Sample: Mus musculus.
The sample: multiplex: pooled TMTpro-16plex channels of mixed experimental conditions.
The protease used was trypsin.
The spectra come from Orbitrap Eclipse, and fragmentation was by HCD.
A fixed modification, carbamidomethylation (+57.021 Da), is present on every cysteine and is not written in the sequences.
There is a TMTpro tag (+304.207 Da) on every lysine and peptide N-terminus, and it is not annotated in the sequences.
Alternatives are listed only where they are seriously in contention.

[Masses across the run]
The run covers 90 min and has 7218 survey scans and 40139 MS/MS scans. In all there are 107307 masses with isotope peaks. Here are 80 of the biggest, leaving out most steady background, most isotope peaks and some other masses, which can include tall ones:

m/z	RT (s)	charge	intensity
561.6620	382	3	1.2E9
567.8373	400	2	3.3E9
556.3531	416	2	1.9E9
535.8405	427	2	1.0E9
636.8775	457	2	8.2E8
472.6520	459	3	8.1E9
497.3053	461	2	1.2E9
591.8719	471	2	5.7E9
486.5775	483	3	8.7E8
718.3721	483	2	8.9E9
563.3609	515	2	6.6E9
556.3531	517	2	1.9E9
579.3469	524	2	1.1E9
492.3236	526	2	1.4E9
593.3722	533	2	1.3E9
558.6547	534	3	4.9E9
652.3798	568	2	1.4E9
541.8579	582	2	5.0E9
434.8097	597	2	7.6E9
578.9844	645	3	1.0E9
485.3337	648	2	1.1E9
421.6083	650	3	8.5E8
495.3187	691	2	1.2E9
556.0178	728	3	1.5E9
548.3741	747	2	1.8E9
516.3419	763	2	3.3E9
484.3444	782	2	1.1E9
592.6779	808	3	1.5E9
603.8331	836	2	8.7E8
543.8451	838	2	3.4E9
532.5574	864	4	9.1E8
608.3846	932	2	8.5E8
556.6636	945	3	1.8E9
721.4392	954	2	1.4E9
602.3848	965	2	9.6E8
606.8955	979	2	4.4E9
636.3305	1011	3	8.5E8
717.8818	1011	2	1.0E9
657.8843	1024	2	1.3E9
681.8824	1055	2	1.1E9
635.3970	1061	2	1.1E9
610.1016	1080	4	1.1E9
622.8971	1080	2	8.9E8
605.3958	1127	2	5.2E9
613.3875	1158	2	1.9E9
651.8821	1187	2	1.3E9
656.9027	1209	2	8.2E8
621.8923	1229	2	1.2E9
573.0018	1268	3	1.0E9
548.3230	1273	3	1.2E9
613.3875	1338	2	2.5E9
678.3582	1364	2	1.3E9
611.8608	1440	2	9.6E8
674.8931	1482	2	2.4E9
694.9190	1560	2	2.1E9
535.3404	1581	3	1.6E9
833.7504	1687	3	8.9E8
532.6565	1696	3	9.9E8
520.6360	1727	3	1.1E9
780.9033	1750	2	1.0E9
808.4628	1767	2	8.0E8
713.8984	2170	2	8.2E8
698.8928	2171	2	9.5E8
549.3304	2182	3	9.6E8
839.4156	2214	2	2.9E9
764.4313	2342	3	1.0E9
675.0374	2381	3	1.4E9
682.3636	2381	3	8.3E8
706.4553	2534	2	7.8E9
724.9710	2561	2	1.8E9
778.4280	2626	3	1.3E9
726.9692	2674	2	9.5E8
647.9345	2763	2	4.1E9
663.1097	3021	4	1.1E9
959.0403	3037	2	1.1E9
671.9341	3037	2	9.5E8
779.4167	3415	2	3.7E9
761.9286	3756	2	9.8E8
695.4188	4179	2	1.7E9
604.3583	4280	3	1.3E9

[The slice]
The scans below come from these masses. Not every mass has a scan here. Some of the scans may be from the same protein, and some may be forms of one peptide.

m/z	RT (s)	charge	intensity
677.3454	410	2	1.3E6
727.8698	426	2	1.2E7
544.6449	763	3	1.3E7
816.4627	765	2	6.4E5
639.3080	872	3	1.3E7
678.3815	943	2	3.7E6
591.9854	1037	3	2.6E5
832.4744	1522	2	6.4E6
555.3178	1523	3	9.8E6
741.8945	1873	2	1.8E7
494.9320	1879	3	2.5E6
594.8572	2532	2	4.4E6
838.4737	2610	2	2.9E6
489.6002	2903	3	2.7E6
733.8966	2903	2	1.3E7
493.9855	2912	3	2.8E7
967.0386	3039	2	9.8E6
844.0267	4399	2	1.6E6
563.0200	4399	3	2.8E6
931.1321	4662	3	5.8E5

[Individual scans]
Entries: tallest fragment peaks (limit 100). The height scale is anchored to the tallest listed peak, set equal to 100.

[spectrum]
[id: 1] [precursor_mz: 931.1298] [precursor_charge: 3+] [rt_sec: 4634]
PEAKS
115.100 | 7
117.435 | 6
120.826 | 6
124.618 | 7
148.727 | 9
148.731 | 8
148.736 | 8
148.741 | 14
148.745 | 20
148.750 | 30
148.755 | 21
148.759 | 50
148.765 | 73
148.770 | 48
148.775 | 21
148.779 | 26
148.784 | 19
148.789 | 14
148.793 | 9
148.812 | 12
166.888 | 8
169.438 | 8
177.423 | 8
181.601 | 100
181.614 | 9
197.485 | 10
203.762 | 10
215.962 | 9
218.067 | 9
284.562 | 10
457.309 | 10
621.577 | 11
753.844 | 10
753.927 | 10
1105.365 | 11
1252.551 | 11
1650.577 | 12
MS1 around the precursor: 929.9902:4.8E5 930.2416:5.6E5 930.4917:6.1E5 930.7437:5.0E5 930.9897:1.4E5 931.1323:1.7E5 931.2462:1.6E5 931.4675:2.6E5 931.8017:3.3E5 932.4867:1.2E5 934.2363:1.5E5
What each peak is: no ion series assigned
Call: none found

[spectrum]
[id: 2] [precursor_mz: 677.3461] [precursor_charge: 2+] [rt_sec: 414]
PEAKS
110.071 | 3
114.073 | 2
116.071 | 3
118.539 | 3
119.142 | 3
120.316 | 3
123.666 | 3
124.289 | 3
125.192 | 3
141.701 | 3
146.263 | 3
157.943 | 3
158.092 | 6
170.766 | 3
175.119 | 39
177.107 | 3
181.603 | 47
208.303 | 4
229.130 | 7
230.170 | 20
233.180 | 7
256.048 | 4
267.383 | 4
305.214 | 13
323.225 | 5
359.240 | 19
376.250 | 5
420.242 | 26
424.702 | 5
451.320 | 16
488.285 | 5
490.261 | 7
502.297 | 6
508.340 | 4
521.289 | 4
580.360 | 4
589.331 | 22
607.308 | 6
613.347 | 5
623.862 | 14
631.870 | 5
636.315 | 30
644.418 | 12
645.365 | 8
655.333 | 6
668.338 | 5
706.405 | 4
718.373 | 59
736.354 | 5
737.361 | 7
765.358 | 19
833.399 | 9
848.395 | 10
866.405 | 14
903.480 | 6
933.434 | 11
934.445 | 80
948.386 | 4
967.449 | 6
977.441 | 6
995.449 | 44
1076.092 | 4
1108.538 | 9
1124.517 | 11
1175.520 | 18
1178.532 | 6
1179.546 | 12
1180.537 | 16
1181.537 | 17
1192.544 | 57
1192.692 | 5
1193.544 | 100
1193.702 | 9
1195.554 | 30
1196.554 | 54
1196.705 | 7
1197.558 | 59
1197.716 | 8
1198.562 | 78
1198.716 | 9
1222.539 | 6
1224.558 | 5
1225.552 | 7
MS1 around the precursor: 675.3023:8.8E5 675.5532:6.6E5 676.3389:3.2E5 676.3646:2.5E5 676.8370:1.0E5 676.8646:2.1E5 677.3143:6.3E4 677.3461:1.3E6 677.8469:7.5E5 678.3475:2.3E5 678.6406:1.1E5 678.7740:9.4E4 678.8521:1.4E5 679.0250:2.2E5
What each peak is: y1 (175.12), y3 (359.24), y4 (488.29), y5 (589.33), y6 (718.37), y7 (833.40), y8 (934.45), b1 (420.24), b2 (521.29), b3 (636.32), b4 (765.36), b5 (866.41), b6 (995.45), b7 (1108.54), y1-17 (158.09), y2-17 (229.13), b5-18 (848.40), b6-18 (977.44), a4 (737.36), a6 (967.45), p-18^2 (668.34), tag ion (305.21)
Call: DTDETELAR
Confidence in the match: confident, 99%
From: Eukaryotic translation initiation factor 2 subunit 1 (Eif2s1, Q6ZWX6)

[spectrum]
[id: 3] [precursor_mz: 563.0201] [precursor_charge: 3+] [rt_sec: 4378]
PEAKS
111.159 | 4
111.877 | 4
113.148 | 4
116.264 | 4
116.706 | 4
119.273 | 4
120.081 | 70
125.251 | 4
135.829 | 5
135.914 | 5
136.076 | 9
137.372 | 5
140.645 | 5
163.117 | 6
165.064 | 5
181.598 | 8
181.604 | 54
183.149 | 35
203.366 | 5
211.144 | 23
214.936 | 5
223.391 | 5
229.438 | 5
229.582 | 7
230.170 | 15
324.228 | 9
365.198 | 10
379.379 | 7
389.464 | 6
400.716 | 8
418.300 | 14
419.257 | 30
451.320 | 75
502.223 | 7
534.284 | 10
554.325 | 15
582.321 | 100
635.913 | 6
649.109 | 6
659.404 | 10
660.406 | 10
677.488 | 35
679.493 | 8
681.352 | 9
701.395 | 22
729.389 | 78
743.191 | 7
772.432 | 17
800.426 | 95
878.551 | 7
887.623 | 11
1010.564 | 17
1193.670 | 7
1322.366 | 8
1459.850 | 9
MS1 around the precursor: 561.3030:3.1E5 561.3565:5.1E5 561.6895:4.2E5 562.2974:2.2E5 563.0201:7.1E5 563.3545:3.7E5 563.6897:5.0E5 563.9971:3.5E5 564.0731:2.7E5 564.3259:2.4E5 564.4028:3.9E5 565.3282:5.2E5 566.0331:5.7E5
What each peak is: y1 (451.32), y3 (677.49), y5 (887.62), b1 (419.26), b2 (582.32), b3 (729.39), b4 (800.43), b6 (1010.56), a2 (554.33), a3 (701.40), a4 (772.43), int PL-28 (183.15), int PL (211.14), int PLL (324.23), imm(F) (120.08), imm(Y) (136.08)
Call: NYFAPLLLK
Confidence in the match: confident, 98%
From: NPC intracellular cholesterol transporter 1 (Npc1, O35604)

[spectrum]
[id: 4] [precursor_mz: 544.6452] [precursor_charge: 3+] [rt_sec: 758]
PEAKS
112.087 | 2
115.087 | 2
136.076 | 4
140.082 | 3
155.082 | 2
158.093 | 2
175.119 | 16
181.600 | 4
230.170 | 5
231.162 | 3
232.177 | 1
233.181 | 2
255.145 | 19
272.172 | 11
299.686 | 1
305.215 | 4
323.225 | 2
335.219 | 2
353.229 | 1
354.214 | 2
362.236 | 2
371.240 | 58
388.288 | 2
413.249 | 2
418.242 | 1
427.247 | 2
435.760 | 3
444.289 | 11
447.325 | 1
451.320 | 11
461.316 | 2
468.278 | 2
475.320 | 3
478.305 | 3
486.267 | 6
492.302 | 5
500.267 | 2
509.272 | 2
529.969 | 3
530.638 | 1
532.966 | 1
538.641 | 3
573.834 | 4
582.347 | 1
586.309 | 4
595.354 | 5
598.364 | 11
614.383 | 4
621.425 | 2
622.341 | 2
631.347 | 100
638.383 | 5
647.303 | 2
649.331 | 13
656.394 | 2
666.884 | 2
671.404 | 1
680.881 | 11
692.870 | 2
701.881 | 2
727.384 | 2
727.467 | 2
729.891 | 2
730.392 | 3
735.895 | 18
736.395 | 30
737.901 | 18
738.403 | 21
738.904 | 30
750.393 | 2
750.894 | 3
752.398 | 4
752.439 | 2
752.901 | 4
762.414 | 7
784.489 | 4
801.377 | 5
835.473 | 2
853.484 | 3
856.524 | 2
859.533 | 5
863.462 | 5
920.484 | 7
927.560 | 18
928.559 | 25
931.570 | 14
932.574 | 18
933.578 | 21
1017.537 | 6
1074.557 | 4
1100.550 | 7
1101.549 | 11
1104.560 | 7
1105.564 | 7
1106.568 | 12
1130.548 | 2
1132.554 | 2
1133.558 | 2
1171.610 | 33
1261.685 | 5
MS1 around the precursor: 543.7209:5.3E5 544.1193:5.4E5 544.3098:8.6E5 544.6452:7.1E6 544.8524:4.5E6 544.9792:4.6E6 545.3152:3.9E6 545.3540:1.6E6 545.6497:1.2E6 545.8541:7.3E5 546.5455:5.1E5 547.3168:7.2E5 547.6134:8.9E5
What each peak is: y1 (175.12), y2 (272.17), y3 (371.24), y4 (486.27), y5 (649.33), y6 (762.41), y7 (863.46), y8 (920.48), y9 (1017.54), y9^2 (509.27), y10 (1074.56), y11 (1171.61), y11^2 (586.31), b1 (461.32), b1^2 (231.16), b6^2 (435.76), b7^2 (492.30), b8^2 (573.83), b9 (1261.69), b9^2 (631.35), b10^2 (680.88), y1-17 (158.09), y2-17 (255.15), y3-18 (353.23), y3-17 (354.21), y9-18^2 (500.27), b3-17 (598.36), b3-17^2 (299.69), b5-17 (752.44), b6-17 (853.48), b6-17^2 (427.25), b9-18^2 (622.34), p-18^3 (538.64), int PG (155.08), int PGTLYD (647.30), imm(R-17) (112.09), imm(Y) (136.08), tag ion (305.22)
Call: RPGPGTLYDVPR
Confidence in the match: confident, 99%
From: Breast cancer anti-estrogen resistance protein 1 (Bcar1, Q61140)

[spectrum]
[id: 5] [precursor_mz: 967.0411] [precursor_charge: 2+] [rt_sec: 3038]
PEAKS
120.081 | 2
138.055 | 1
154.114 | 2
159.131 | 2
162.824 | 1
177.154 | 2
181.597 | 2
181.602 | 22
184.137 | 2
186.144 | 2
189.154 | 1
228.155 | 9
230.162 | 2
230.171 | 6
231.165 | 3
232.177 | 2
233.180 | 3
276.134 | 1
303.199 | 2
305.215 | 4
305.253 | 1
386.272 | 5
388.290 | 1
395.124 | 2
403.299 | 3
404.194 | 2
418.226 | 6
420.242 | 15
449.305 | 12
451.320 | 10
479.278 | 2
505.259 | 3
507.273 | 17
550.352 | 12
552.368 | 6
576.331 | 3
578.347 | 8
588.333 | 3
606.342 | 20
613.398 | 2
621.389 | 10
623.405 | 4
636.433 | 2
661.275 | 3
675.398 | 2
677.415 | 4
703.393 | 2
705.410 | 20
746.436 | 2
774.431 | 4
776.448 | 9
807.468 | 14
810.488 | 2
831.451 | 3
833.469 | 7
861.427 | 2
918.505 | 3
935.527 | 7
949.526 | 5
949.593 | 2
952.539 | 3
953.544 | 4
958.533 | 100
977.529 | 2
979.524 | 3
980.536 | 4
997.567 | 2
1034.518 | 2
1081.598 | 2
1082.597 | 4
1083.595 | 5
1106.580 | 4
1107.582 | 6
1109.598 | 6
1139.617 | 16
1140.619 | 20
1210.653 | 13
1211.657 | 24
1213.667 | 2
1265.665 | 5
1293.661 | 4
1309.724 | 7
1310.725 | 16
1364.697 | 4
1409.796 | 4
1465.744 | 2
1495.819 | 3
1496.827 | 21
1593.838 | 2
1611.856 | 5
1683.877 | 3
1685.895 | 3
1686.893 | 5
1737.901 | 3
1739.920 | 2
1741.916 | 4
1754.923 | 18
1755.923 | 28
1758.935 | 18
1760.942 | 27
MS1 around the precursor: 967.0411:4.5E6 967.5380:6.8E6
What each peak is: y1 (451.32), y2 (552.37), y5 (958.53), b1 (420.24), b2 (507.27), b3 (606.34), b4 (705.41), y8-18 (1210.65), y9-18 (1309.72), y11-18 (1495.82), b3-18 (588.33), b11-17 (1465.74), a2 (479.28), a3 (578.35), a4 (677.42), imm(F) (120.08), tag ion (305.22)
Call: DSVVVNGFVCTK
Confidence in the match: confident, 99%
From: 1-phosphatidylinositol 3-phosphate 5-kinase (Pikfyve, Q9Z1T6)

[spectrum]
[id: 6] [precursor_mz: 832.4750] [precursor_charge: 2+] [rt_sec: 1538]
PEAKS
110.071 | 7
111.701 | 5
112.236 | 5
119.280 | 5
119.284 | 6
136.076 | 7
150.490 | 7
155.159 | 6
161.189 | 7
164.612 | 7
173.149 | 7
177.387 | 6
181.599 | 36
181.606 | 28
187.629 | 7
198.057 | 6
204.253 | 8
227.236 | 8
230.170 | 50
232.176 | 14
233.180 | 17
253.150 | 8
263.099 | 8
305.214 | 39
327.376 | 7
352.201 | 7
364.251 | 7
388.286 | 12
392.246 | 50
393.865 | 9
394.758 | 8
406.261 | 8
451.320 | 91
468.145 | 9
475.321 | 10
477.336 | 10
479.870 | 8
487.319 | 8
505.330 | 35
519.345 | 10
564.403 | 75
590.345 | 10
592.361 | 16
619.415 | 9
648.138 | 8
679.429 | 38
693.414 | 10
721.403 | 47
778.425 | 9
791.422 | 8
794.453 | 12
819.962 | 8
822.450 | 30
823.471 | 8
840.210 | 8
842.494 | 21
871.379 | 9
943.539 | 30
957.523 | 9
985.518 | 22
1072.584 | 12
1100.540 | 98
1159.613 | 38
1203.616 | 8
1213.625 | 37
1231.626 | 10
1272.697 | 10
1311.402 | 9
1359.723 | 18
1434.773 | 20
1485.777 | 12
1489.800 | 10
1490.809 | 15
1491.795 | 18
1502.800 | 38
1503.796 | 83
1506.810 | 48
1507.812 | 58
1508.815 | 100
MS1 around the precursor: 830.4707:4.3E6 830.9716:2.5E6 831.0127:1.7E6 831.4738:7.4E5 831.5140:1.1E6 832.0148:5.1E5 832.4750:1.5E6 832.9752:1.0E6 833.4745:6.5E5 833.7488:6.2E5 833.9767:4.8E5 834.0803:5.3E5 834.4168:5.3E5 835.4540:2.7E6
What each peak is: y1 (451.32), y2 (564.40), y3 (679.43), y4 (842.49), y5 (943.54), y6 (1072.58), y7 (1159.61), y8 (1272.70), b1 (392.25), b2 (505.33), b3 (592.36), b4 (721.40), b5 (822.45), b6 (985.52), b7 (1100.54), b8 (1213.63), b2-18 (487.32), a1 (364.25), a2 (477.34), a4 (693.41), a5 (794.45), a6 (957.52), p-18^2 (823.47), imm(Y) (136.08), tag ion (305.21)
Call: SISETYDLK
Confidence in the match: confident, 99%
From: Alpha-1-antiproteinase (SERPINA1, P34955, Bos taurus), a common contaminant

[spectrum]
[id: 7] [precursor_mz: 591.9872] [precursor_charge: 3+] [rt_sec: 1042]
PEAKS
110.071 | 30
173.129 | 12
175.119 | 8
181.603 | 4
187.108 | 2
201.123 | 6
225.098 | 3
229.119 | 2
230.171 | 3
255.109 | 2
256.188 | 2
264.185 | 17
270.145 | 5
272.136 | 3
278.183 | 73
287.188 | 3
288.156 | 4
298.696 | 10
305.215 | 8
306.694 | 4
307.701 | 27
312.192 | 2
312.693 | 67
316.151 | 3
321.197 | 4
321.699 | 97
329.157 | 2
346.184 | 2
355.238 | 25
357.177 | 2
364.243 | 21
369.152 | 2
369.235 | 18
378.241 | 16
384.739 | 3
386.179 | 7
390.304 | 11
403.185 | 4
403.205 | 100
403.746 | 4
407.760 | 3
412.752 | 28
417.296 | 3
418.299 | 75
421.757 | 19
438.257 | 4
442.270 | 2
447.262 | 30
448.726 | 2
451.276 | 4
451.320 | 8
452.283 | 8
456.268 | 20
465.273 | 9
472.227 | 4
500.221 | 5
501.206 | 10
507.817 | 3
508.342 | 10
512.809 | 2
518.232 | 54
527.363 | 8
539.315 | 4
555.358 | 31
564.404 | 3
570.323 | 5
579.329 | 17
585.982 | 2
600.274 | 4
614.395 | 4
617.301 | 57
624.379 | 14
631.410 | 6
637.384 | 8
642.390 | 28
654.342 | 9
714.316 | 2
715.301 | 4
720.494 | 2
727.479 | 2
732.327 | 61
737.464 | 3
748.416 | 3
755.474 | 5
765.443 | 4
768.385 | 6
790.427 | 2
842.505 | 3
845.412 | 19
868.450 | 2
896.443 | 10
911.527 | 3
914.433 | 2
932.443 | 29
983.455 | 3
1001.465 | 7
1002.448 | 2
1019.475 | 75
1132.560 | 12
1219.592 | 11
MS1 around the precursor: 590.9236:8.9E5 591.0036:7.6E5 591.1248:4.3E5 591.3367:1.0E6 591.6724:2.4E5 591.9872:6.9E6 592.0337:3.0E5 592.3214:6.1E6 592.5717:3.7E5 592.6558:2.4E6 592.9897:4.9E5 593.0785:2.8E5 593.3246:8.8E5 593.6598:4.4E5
What each peak is: y1 (175.12), y3 (346.18), y4 (403.21), y5 (518.23), y6 (617.30), y7 (732.33), y8 (845.41), y9 (932.44), y10 (1019.48), y11 (1132.56), y12 (1219.59), b1 (418.30), b2 (555.36), b2^2 (278.18), b3 (642.39), b3^2 (321.70), b4 (755.47), b4^2 (378.24), b5 (842.51), b5^2 (421.76), b6^2 (465.27), b8^2 (579.33), y2-17 (272.14), y3-17 (329.16), y4-17 (386.18), y5-17 (501.21), y6-17 (600.27), y7-18 (714.32), y7-17 (715.30), y9-18 (914.43), y10-18 (1001.47), y10-17 (1002.45), b3-18 (624.38), b3-18^2 (312.69), b4-18 (737.46), b4-18^2 (369.24), b5-18^2 (412.75), b6-18 (911.53), b6-18^2 (456.27), b7-18^2 (512.81), b8-18^2 (570.32), a1 (390.30), a2 (527.36), a3 (614.40), a4 (727.48), p-18^3 (585.98), int SI-28 (173.13), int SI (201.12), int HS (225.10), int ID (229.12), int SIS-18 (270.15), int SIS (288.16), int SID (316.15), int SSID (403.19), imm(H) (110.07), tag ion (305.22)
Call: LHSISSIDVN[Deamidated]GGNR
Confidence in the match: confident, 99%
From: Low-density lipoprotein receptor (Ldlr, P35951)

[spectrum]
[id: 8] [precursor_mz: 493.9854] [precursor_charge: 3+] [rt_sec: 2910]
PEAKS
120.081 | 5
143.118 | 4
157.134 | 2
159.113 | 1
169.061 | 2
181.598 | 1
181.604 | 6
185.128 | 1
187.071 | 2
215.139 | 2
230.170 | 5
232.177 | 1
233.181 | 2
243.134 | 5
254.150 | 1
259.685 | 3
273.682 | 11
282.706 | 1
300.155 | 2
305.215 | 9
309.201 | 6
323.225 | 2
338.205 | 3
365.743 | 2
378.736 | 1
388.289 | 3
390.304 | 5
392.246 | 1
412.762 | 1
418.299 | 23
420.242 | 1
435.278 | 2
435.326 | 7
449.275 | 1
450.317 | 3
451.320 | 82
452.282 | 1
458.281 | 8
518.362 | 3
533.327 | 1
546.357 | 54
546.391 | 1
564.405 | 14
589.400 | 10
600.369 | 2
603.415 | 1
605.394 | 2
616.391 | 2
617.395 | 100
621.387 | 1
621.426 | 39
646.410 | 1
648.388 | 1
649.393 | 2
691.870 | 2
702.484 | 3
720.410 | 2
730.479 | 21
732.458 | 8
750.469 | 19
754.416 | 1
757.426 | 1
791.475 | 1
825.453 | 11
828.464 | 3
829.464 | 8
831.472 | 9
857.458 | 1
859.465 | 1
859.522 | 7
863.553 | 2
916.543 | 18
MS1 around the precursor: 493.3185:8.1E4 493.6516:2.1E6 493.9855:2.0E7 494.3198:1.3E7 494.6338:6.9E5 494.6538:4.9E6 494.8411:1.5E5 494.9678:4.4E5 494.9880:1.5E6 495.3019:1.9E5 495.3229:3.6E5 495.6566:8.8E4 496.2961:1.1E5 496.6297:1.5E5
What each peak is: no ion series assigned
Call: no peptide assigned

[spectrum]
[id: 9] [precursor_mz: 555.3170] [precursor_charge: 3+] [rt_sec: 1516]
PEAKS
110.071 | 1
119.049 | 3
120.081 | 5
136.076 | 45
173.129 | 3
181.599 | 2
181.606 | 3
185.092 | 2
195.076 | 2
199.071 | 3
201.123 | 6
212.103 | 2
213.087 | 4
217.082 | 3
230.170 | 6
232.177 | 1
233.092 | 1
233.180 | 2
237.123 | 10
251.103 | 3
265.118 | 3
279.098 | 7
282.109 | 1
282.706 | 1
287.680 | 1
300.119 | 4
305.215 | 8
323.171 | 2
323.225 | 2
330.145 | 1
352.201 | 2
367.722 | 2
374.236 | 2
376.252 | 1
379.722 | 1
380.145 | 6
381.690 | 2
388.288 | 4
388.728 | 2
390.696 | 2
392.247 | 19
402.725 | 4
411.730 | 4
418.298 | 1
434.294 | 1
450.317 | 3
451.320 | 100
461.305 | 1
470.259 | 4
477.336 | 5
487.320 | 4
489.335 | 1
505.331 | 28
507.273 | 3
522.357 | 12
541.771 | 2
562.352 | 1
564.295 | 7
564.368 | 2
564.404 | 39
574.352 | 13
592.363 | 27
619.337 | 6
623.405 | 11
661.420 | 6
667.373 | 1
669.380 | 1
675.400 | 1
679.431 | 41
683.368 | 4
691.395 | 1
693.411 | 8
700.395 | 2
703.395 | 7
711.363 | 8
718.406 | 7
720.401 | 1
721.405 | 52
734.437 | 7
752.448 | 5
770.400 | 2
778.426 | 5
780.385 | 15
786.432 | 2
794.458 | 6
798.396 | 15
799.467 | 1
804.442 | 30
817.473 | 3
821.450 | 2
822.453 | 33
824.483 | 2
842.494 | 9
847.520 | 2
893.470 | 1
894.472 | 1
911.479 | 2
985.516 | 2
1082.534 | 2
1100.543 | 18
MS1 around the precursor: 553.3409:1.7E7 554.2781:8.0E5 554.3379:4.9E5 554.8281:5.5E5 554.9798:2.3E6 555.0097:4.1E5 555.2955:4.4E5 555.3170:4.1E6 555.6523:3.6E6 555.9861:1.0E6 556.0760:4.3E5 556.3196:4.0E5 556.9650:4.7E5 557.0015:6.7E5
The same neutral mass as scan 6, in a different charge state and at about the same time. Recurring here: scan 6's b4, b5, b6, b7, y1, y2, y3 and y4.
What each peak is: y1 (451.32), y2 (564.40), y2^2 (282.71), y3 (679.43), y4 (842.49), b1 (392.25), b2 (505.33), b3 (592.36), b4 (721.41), b5 (822.45), b6 (985.52), b7 (1100.54), y1-17 (434.29), y3-18 (661.42), y4-18 (824.48), b2-18 (487.32), b3-18 (574.35), b4-18 (703.40), b5-18 (804.44), b7-18 (1082.53), a2 (477.34), a3 (564.37), a4 (693.41), a5 (794.46), int IS-28 (173.13), int SE-18 (199.07), int IS (201.12), int SE (217.08), int TY-28 (237.12), int YD-28 (251.10), int TY (265.12), int YD (279.10), int TYD (380.15), imm(Y) (136.08), tag ion (305.22)
Call: SISETYDLK
Confidence in the match: confident, 99%
From: Alpha-1-antiproteinase (SERPINA1, P34955, Bos taurus), a common contaminant

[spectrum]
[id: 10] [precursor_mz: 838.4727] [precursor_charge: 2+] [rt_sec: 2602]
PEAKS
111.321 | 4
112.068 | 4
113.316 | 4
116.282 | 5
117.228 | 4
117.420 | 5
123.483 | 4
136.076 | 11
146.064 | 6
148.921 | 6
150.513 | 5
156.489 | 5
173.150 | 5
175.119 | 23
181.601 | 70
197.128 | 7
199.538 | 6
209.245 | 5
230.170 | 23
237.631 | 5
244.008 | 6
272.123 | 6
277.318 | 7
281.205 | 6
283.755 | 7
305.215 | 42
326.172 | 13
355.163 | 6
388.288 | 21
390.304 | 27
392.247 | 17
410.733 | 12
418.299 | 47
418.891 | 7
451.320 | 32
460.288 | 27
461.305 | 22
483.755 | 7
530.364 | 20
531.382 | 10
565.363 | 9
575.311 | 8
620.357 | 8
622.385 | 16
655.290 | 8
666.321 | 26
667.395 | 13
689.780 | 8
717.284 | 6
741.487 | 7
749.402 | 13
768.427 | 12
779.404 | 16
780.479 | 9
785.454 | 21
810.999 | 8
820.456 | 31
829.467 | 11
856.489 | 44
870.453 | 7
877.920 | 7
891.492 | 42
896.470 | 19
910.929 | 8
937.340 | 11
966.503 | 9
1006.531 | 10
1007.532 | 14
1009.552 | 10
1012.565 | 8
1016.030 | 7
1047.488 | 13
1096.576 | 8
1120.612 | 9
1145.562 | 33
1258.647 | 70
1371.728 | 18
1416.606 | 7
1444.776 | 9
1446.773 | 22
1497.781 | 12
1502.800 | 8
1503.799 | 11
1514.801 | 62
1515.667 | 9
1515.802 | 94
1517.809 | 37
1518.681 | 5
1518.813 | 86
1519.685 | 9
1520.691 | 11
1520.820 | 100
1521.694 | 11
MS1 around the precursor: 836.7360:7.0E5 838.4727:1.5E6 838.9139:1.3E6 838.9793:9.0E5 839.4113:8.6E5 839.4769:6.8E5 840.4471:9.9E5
What each peak is: y1 (175.12), y4 (460.29), y7 (785.45), y8 (856.49), y10 (1145.56), y11 (1258.65), b1 (418.30), b2 (531.38), b4 (820.46), b5 (891.49), y7-17 (768.43), a1 (390.30), p-18^2 (829.47), int PVE (326.17), tag ion (305.22)
Call: ILCEAPVESVVR
Confidence in the match: leaning, 75%
From: Aspartate--tRNA ligase, mitochondrial (Dars2, Q8BIP0), if the peptide is right

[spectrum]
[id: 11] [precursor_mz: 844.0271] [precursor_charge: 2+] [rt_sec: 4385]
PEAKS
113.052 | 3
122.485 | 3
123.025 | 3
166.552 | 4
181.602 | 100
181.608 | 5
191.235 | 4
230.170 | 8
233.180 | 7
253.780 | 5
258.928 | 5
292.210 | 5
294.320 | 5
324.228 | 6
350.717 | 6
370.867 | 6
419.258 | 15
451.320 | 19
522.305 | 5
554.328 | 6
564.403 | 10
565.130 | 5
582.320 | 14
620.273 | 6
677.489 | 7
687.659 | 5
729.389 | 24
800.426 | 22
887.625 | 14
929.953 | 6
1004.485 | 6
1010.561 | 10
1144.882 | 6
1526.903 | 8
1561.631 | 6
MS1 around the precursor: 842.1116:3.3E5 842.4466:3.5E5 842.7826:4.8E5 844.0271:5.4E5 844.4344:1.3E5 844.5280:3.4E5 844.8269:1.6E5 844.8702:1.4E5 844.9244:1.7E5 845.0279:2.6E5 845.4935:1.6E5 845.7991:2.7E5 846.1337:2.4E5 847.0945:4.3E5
The same neutral mass as scan 3, in a different charge state and at about the same time. Recurring here: that scan's b1, b2, b3, b4, b6, y1, y3 and y5.
What each peak is: y1 (451.32), y2 (564.40), y3 (677.49), y5 (887.63), b1 (419.26), b2 (582.32), b3 (729.39), b4 (800.43), b6 (1010.56), a2 (554.33), int PLL (324.23)
Call: NYFAPLLLK
Confidence in the match: confident, 99%
From: NPC intracellular cholesterol transporter 1 (Npc1, O35604)

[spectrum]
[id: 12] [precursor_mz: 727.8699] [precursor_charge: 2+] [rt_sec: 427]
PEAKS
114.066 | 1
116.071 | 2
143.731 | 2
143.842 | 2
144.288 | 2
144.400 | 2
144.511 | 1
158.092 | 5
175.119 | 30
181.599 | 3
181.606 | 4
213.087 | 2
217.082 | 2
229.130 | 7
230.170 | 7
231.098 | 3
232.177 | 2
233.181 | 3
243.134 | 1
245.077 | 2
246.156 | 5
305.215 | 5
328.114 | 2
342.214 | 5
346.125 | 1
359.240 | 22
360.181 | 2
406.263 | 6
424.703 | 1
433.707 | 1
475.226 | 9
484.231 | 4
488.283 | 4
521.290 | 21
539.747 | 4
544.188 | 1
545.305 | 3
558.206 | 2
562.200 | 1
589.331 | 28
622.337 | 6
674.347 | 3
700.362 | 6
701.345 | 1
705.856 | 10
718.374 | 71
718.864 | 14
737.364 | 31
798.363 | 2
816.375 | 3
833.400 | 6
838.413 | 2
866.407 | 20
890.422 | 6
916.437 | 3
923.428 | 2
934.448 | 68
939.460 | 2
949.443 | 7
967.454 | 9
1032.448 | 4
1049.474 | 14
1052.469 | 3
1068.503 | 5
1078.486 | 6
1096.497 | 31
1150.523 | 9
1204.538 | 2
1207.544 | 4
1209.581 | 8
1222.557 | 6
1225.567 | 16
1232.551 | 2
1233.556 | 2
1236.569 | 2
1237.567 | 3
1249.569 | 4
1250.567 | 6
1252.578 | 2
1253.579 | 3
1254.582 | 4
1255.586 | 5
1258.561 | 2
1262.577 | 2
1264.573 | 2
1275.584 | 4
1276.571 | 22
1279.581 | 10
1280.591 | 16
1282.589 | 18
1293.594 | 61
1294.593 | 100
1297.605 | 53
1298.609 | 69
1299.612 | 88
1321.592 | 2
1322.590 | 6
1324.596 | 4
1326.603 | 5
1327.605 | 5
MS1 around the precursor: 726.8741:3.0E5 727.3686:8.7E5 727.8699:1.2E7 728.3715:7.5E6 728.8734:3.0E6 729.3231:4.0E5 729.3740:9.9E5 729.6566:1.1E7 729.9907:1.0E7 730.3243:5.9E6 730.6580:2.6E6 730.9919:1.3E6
Against scan 2, this peptide measures about 101.05 Da heavier. Recurring here: scan 2's y1, y3, y4, y5, y6, y7 and y8. Shifted by that mass: scan 2's b1 to 521.29 (b2 here), b2 to 622.34 (b3 here), b3 to 737.36 (b4 here), b4 to 866.41 (b5 here), b5 to 967.45 (b6 here).
What each peak is: y1 (175.12), y2 (246.16), y3 (359.24), y4 (488.28), y5 (589.33), y6 (718.37), y7 (833.40), y8 (934.45), y9 (1049.47), b1 (406.26), b2 (521.29), b3 (622.34), b4 (737.36), b5 (866.41), b6 (967.45), b7 (1096.50), b8 (1209.58), y1-17 (158.09), y2-17 (229.13), y3-17 (342.21), y6-18 (700.36), y6-17 (701.35), y7-17 (816.38), y8-18 (916.44), y9-17 (1032.45), b6-18 (949.44), b7-18 (1078.49), a5 (838.41), a6 (939.46), a7 (1068.50), p-18^2 (718.86), int ET-18 (213.09), int DT (217.08), int ET (231.10), int EL (243.13), int DE (245.08), int TDE-18 (328.11), int TDE (346.13), tag ion (305.22)
Call: TDTDETELAR
Confidence in the match: confident, 99%
From: Eukaryotic translation initiation factor 2 subunit 1 (Eif2s1, Q6ZWX6)

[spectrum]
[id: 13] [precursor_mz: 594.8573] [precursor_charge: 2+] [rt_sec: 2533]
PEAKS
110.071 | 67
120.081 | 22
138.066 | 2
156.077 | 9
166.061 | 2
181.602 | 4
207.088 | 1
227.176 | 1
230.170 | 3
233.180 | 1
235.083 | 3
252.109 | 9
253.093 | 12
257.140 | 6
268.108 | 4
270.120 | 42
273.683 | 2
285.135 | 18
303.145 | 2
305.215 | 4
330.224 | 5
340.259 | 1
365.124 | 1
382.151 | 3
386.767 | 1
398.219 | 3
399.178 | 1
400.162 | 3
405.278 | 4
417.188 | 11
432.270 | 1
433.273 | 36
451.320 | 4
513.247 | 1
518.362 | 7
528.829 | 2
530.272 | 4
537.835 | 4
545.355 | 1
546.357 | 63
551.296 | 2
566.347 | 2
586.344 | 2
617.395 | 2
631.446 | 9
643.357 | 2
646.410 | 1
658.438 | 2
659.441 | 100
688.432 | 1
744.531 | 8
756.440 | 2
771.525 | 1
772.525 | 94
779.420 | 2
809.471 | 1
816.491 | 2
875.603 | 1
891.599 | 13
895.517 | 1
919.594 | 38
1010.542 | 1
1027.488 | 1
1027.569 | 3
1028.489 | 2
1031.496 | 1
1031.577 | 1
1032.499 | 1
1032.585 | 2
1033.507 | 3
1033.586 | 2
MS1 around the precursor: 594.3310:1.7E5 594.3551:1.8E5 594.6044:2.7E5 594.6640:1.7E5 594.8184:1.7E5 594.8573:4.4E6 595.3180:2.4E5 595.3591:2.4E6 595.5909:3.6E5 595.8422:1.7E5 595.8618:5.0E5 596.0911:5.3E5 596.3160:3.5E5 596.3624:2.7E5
What each peak is: y2 (270.12), y3 (417.19), y4 (530.27), y5 (643.36), y6 (756.44), b1 (433.27), b2 (546.36), b3 (659.44), b4 (772.53), b5 (919.59), b6^2 (528.83), y2-18 (252.11), y2-17 (253.09), y3-18 (399.18), y3-17 (400.16), y4-17 (513.25), a1 (405.28), a2 (518.36), a3 (631.45), a4 (744.53), a5 (891.60), p-17^2 (586.34), int LL (227.18), int FH-28 (257.14), int FH (285.14), int LLL (340.26), int LFH (398.22), imm(H) (110.07), imm(F) (120.08), tag ion (305.22)
Call: QLLLFHN
Confidence in the match: confident, 99%
From: Arfaptin-2 (Arfip2, Q8K221)

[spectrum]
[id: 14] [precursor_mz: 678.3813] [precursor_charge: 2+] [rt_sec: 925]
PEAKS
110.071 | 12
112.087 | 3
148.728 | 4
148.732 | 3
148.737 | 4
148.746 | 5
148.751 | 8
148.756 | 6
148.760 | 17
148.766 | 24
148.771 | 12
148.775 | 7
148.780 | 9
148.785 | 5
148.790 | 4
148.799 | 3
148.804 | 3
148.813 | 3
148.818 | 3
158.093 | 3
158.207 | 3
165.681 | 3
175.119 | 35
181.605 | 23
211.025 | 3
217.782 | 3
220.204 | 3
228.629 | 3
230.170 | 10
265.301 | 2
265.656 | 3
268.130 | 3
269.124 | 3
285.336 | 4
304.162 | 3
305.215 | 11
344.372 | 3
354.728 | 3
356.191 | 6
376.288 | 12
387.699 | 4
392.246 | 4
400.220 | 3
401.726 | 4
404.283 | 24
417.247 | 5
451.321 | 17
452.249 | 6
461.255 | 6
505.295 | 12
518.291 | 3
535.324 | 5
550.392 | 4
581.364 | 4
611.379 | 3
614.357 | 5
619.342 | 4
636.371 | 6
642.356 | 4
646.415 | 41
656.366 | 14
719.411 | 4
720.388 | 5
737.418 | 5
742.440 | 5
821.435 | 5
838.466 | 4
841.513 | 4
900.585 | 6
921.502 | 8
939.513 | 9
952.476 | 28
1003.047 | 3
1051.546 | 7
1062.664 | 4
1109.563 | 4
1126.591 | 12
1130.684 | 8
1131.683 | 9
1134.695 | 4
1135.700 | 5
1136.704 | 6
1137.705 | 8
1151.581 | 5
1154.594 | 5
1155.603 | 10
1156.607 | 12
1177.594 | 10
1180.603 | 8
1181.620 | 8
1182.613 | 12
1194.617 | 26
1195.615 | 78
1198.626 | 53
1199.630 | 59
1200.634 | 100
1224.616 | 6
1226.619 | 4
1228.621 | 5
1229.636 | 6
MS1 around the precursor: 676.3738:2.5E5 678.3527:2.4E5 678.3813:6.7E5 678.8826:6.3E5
What each peak is: y1 (175.12), y2 (304.16), y3 (417.25), y4 (518.29), y5 (619.34), y6 (720.39), y7 (821.44), y8 (952.48), b1 (404.28), b2 (535.32), b3 (636.37), b4 (737.42), b5 (838.47), b6 (939.51), y1-17 (158.09), y3-17 (400.22), b4-18 (719.41), b6-18 (921.50), a1 (376.29), imm(R-17) (112.09), tag ion (305.22)
Call: VMTTTTLER
Confidence in the match: confident, 99%
From: Eukaryotic translation initiation factor 2 subunit 1 (Eif2s1, Q6ZWX6)

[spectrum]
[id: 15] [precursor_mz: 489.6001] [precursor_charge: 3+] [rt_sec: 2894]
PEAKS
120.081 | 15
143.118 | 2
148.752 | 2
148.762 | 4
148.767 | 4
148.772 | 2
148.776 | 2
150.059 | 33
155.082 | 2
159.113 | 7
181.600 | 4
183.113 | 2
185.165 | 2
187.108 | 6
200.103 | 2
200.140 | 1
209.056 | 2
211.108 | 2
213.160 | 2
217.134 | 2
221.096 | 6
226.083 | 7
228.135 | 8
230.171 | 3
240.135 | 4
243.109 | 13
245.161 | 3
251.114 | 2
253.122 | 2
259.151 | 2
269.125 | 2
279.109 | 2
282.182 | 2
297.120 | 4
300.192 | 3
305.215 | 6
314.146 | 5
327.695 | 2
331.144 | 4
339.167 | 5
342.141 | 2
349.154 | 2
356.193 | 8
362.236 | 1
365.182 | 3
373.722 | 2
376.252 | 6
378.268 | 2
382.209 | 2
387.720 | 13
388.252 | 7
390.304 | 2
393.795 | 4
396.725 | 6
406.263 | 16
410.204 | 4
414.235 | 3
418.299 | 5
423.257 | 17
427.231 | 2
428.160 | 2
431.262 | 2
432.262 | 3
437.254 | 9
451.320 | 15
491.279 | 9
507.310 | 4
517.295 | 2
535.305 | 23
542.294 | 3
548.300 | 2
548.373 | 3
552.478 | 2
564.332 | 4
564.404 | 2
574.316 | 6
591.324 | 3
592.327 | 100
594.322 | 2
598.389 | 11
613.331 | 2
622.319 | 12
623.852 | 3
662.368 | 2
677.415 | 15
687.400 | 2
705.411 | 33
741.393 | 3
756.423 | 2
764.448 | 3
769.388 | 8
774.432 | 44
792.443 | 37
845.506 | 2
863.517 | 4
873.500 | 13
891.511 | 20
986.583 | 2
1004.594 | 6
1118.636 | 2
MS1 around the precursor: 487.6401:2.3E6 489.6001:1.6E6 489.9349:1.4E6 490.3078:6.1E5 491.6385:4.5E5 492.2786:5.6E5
What each peak is: y1 (150.06), y2 (221.10), y3 (349.15), b1 (406.26), b2 (535.31), b3 (592.33), b4 (705.41), b5 (792.44), b6 (891.51), b7 (1004.59), b8 (1118.64), y3-18 (331.14), b2-18 (517.30), b3-18 (574.32), b4-18 (687.40), b5-18 (774.43), b6-18 (873.50), b7-18 (986.58), a1 (378.27), a2 (507.31), a3 (564.33), a4 (677.42), a5 (764.45), a6 (863.52), int SV-28 (159.11), int VL-28 (185.17), int SV (187.11), int QA (200.10), int LN-28 (200.14), int VL (213.16), int LN (228.14), int NQ (243.11), int LSV-18 (282.18), int LSV (300.19), int NQA (314.15), int LNQ (356.19), int SVLN (414.24), int LNQA (427.23), tag ion (305.22)
Call: TEGLSVLNQAM
Confidence in the match: confident, 99%
From: Eukaryotic translation initiation factor 2 subunit 1 (Eif2s1, Q6ZWX6)

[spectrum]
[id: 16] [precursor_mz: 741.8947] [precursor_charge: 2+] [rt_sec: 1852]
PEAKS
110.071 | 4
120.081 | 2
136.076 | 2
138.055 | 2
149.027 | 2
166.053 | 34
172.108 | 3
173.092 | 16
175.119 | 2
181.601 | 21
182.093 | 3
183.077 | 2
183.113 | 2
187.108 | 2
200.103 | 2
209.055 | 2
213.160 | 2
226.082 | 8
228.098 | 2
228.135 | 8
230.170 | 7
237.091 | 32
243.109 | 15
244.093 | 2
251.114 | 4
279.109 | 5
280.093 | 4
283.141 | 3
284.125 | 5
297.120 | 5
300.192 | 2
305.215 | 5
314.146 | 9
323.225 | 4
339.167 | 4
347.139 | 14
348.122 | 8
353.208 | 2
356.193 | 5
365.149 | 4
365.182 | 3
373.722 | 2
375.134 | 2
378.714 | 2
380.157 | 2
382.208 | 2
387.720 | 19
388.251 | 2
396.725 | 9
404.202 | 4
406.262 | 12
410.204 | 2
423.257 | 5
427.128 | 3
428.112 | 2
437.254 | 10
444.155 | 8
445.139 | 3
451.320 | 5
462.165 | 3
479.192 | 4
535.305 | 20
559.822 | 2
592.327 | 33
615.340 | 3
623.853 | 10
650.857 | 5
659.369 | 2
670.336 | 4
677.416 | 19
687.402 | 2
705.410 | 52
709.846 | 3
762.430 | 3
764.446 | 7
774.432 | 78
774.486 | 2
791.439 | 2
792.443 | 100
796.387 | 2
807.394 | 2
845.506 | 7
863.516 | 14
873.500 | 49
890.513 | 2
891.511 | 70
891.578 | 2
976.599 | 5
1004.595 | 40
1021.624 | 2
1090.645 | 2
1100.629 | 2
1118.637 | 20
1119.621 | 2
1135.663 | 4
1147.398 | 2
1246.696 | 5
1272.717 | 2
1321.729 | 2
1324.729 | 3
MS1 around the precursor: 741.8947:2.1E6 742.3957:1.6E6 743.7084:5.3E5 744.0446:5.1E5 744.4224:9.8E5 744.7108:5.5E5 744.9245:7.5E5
Compared with scan 15, the neutral mass is about 16.00 Da heavier. Shared peaks include scan 15's b1, b2, b3, b4, b5, b6, b7 and b8. Moved by the same mass: that scan's y1 to 166.05, y2 to 237.09, y3 to 365.15.
What each peak is: y1 (166.05), y2 (237.09), y3 (365.15), y4 (479.19), b1 (406.26), b2 (535.31), b3 (592.33), b4 (705.41), b5 (792.44), b6 (891.51), b7 (1004.60), b8 (1118.64), b9 (1246.70), y2-64 (173.09), y3-18 (347.14), y3-17 (348.12), y4-17 (462.17), b4-18 (687.40), b5-18 (774.43), b6-18 (873.50), b8-18 (1100.63), a4 (677.42), a5 (764.45), a6 (863.52), a7 (976.60), a8 (1090.65), int QA-28 (172.11), int SV (187.11), int QA (200.10), int VL (213.16), int LN (228.14), int NQ (243.11), int LSV (300.19), int NQA (314.15), int LNQ (356.19), tag ion (305.22)
Call: TEGLSVLNQAM[Oxidation]
Confidence in the match: confident, 99%
From: Eukaryotic translation initiation factor 2 subunit 1 (Eif2s1, Q6ZWX6)

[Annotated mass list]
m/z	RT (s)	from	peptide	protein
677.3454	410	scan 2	DTDETELAR	Eif2s1
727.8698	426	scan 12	TDTDETELAR	Eif2s1
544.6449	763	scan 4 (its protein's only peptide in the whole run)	RPGPGTLYDVPR	Bcar1 (rests on one peptide)
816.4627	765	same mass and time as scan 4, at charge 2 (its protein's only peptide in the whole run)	RPGPGTLYDVPR	Bcar1 (rests on one peptide)
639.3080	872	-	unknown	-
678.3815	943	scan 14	VMTTTTLER	Eif2s1
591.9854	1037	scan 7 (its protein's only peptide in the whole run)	LHSISSIDVN[Deamidated]GGNR	Ldlr (rests on one peptide)
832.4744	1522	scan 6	SISETYDLK	SERPINA1 of Bos taurus, a contaminant
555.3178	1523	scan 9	SISETYDLK	SERPINA1 of Bos taurus, a contaminant
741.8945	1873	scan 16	TEGLSVLNQAM[Oxidation]	Eif2s1
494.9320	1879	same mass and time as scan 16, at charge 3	TEGLSVLNQAM[Oxidation]	Eif2s1
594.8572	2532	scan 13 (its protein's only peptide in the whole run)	QLLLFHN	Arfip2 (rests on one peptide)
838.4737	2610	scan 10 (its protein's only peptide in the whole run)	ILCEAPVESVVR (uncertain)	Dars2, if the peptide is right (rests on one peptide)
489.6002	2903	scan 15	TEGLSVLNQAM	Eif2s1
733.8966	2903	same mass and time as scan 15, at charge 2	TEGLSVLNQAM	Eif2s1
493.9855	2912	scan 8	unknown	-
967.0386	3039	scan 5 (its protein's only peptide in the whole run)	DSVVVNGFVCTK	Pikfyve (rests on one peptide)
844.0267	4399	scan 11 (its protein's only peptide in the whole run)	NYFAPLLLK	Npc1 (rests on one peptide)
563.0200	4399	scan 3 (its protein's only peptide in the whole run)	NYFAPLLLK	Npc1 (rests on one peptide)
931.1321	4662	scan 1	unknown	-

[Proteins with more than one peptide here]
- Scans 2, 12, 14, 15 and 16: 4 peptides of Eukaryotic translation initiation factor 2 subunit 1 (Eif2s1, Q6ZWX6). These scans cover residues 236-255 and 279-288 of its 315 residues.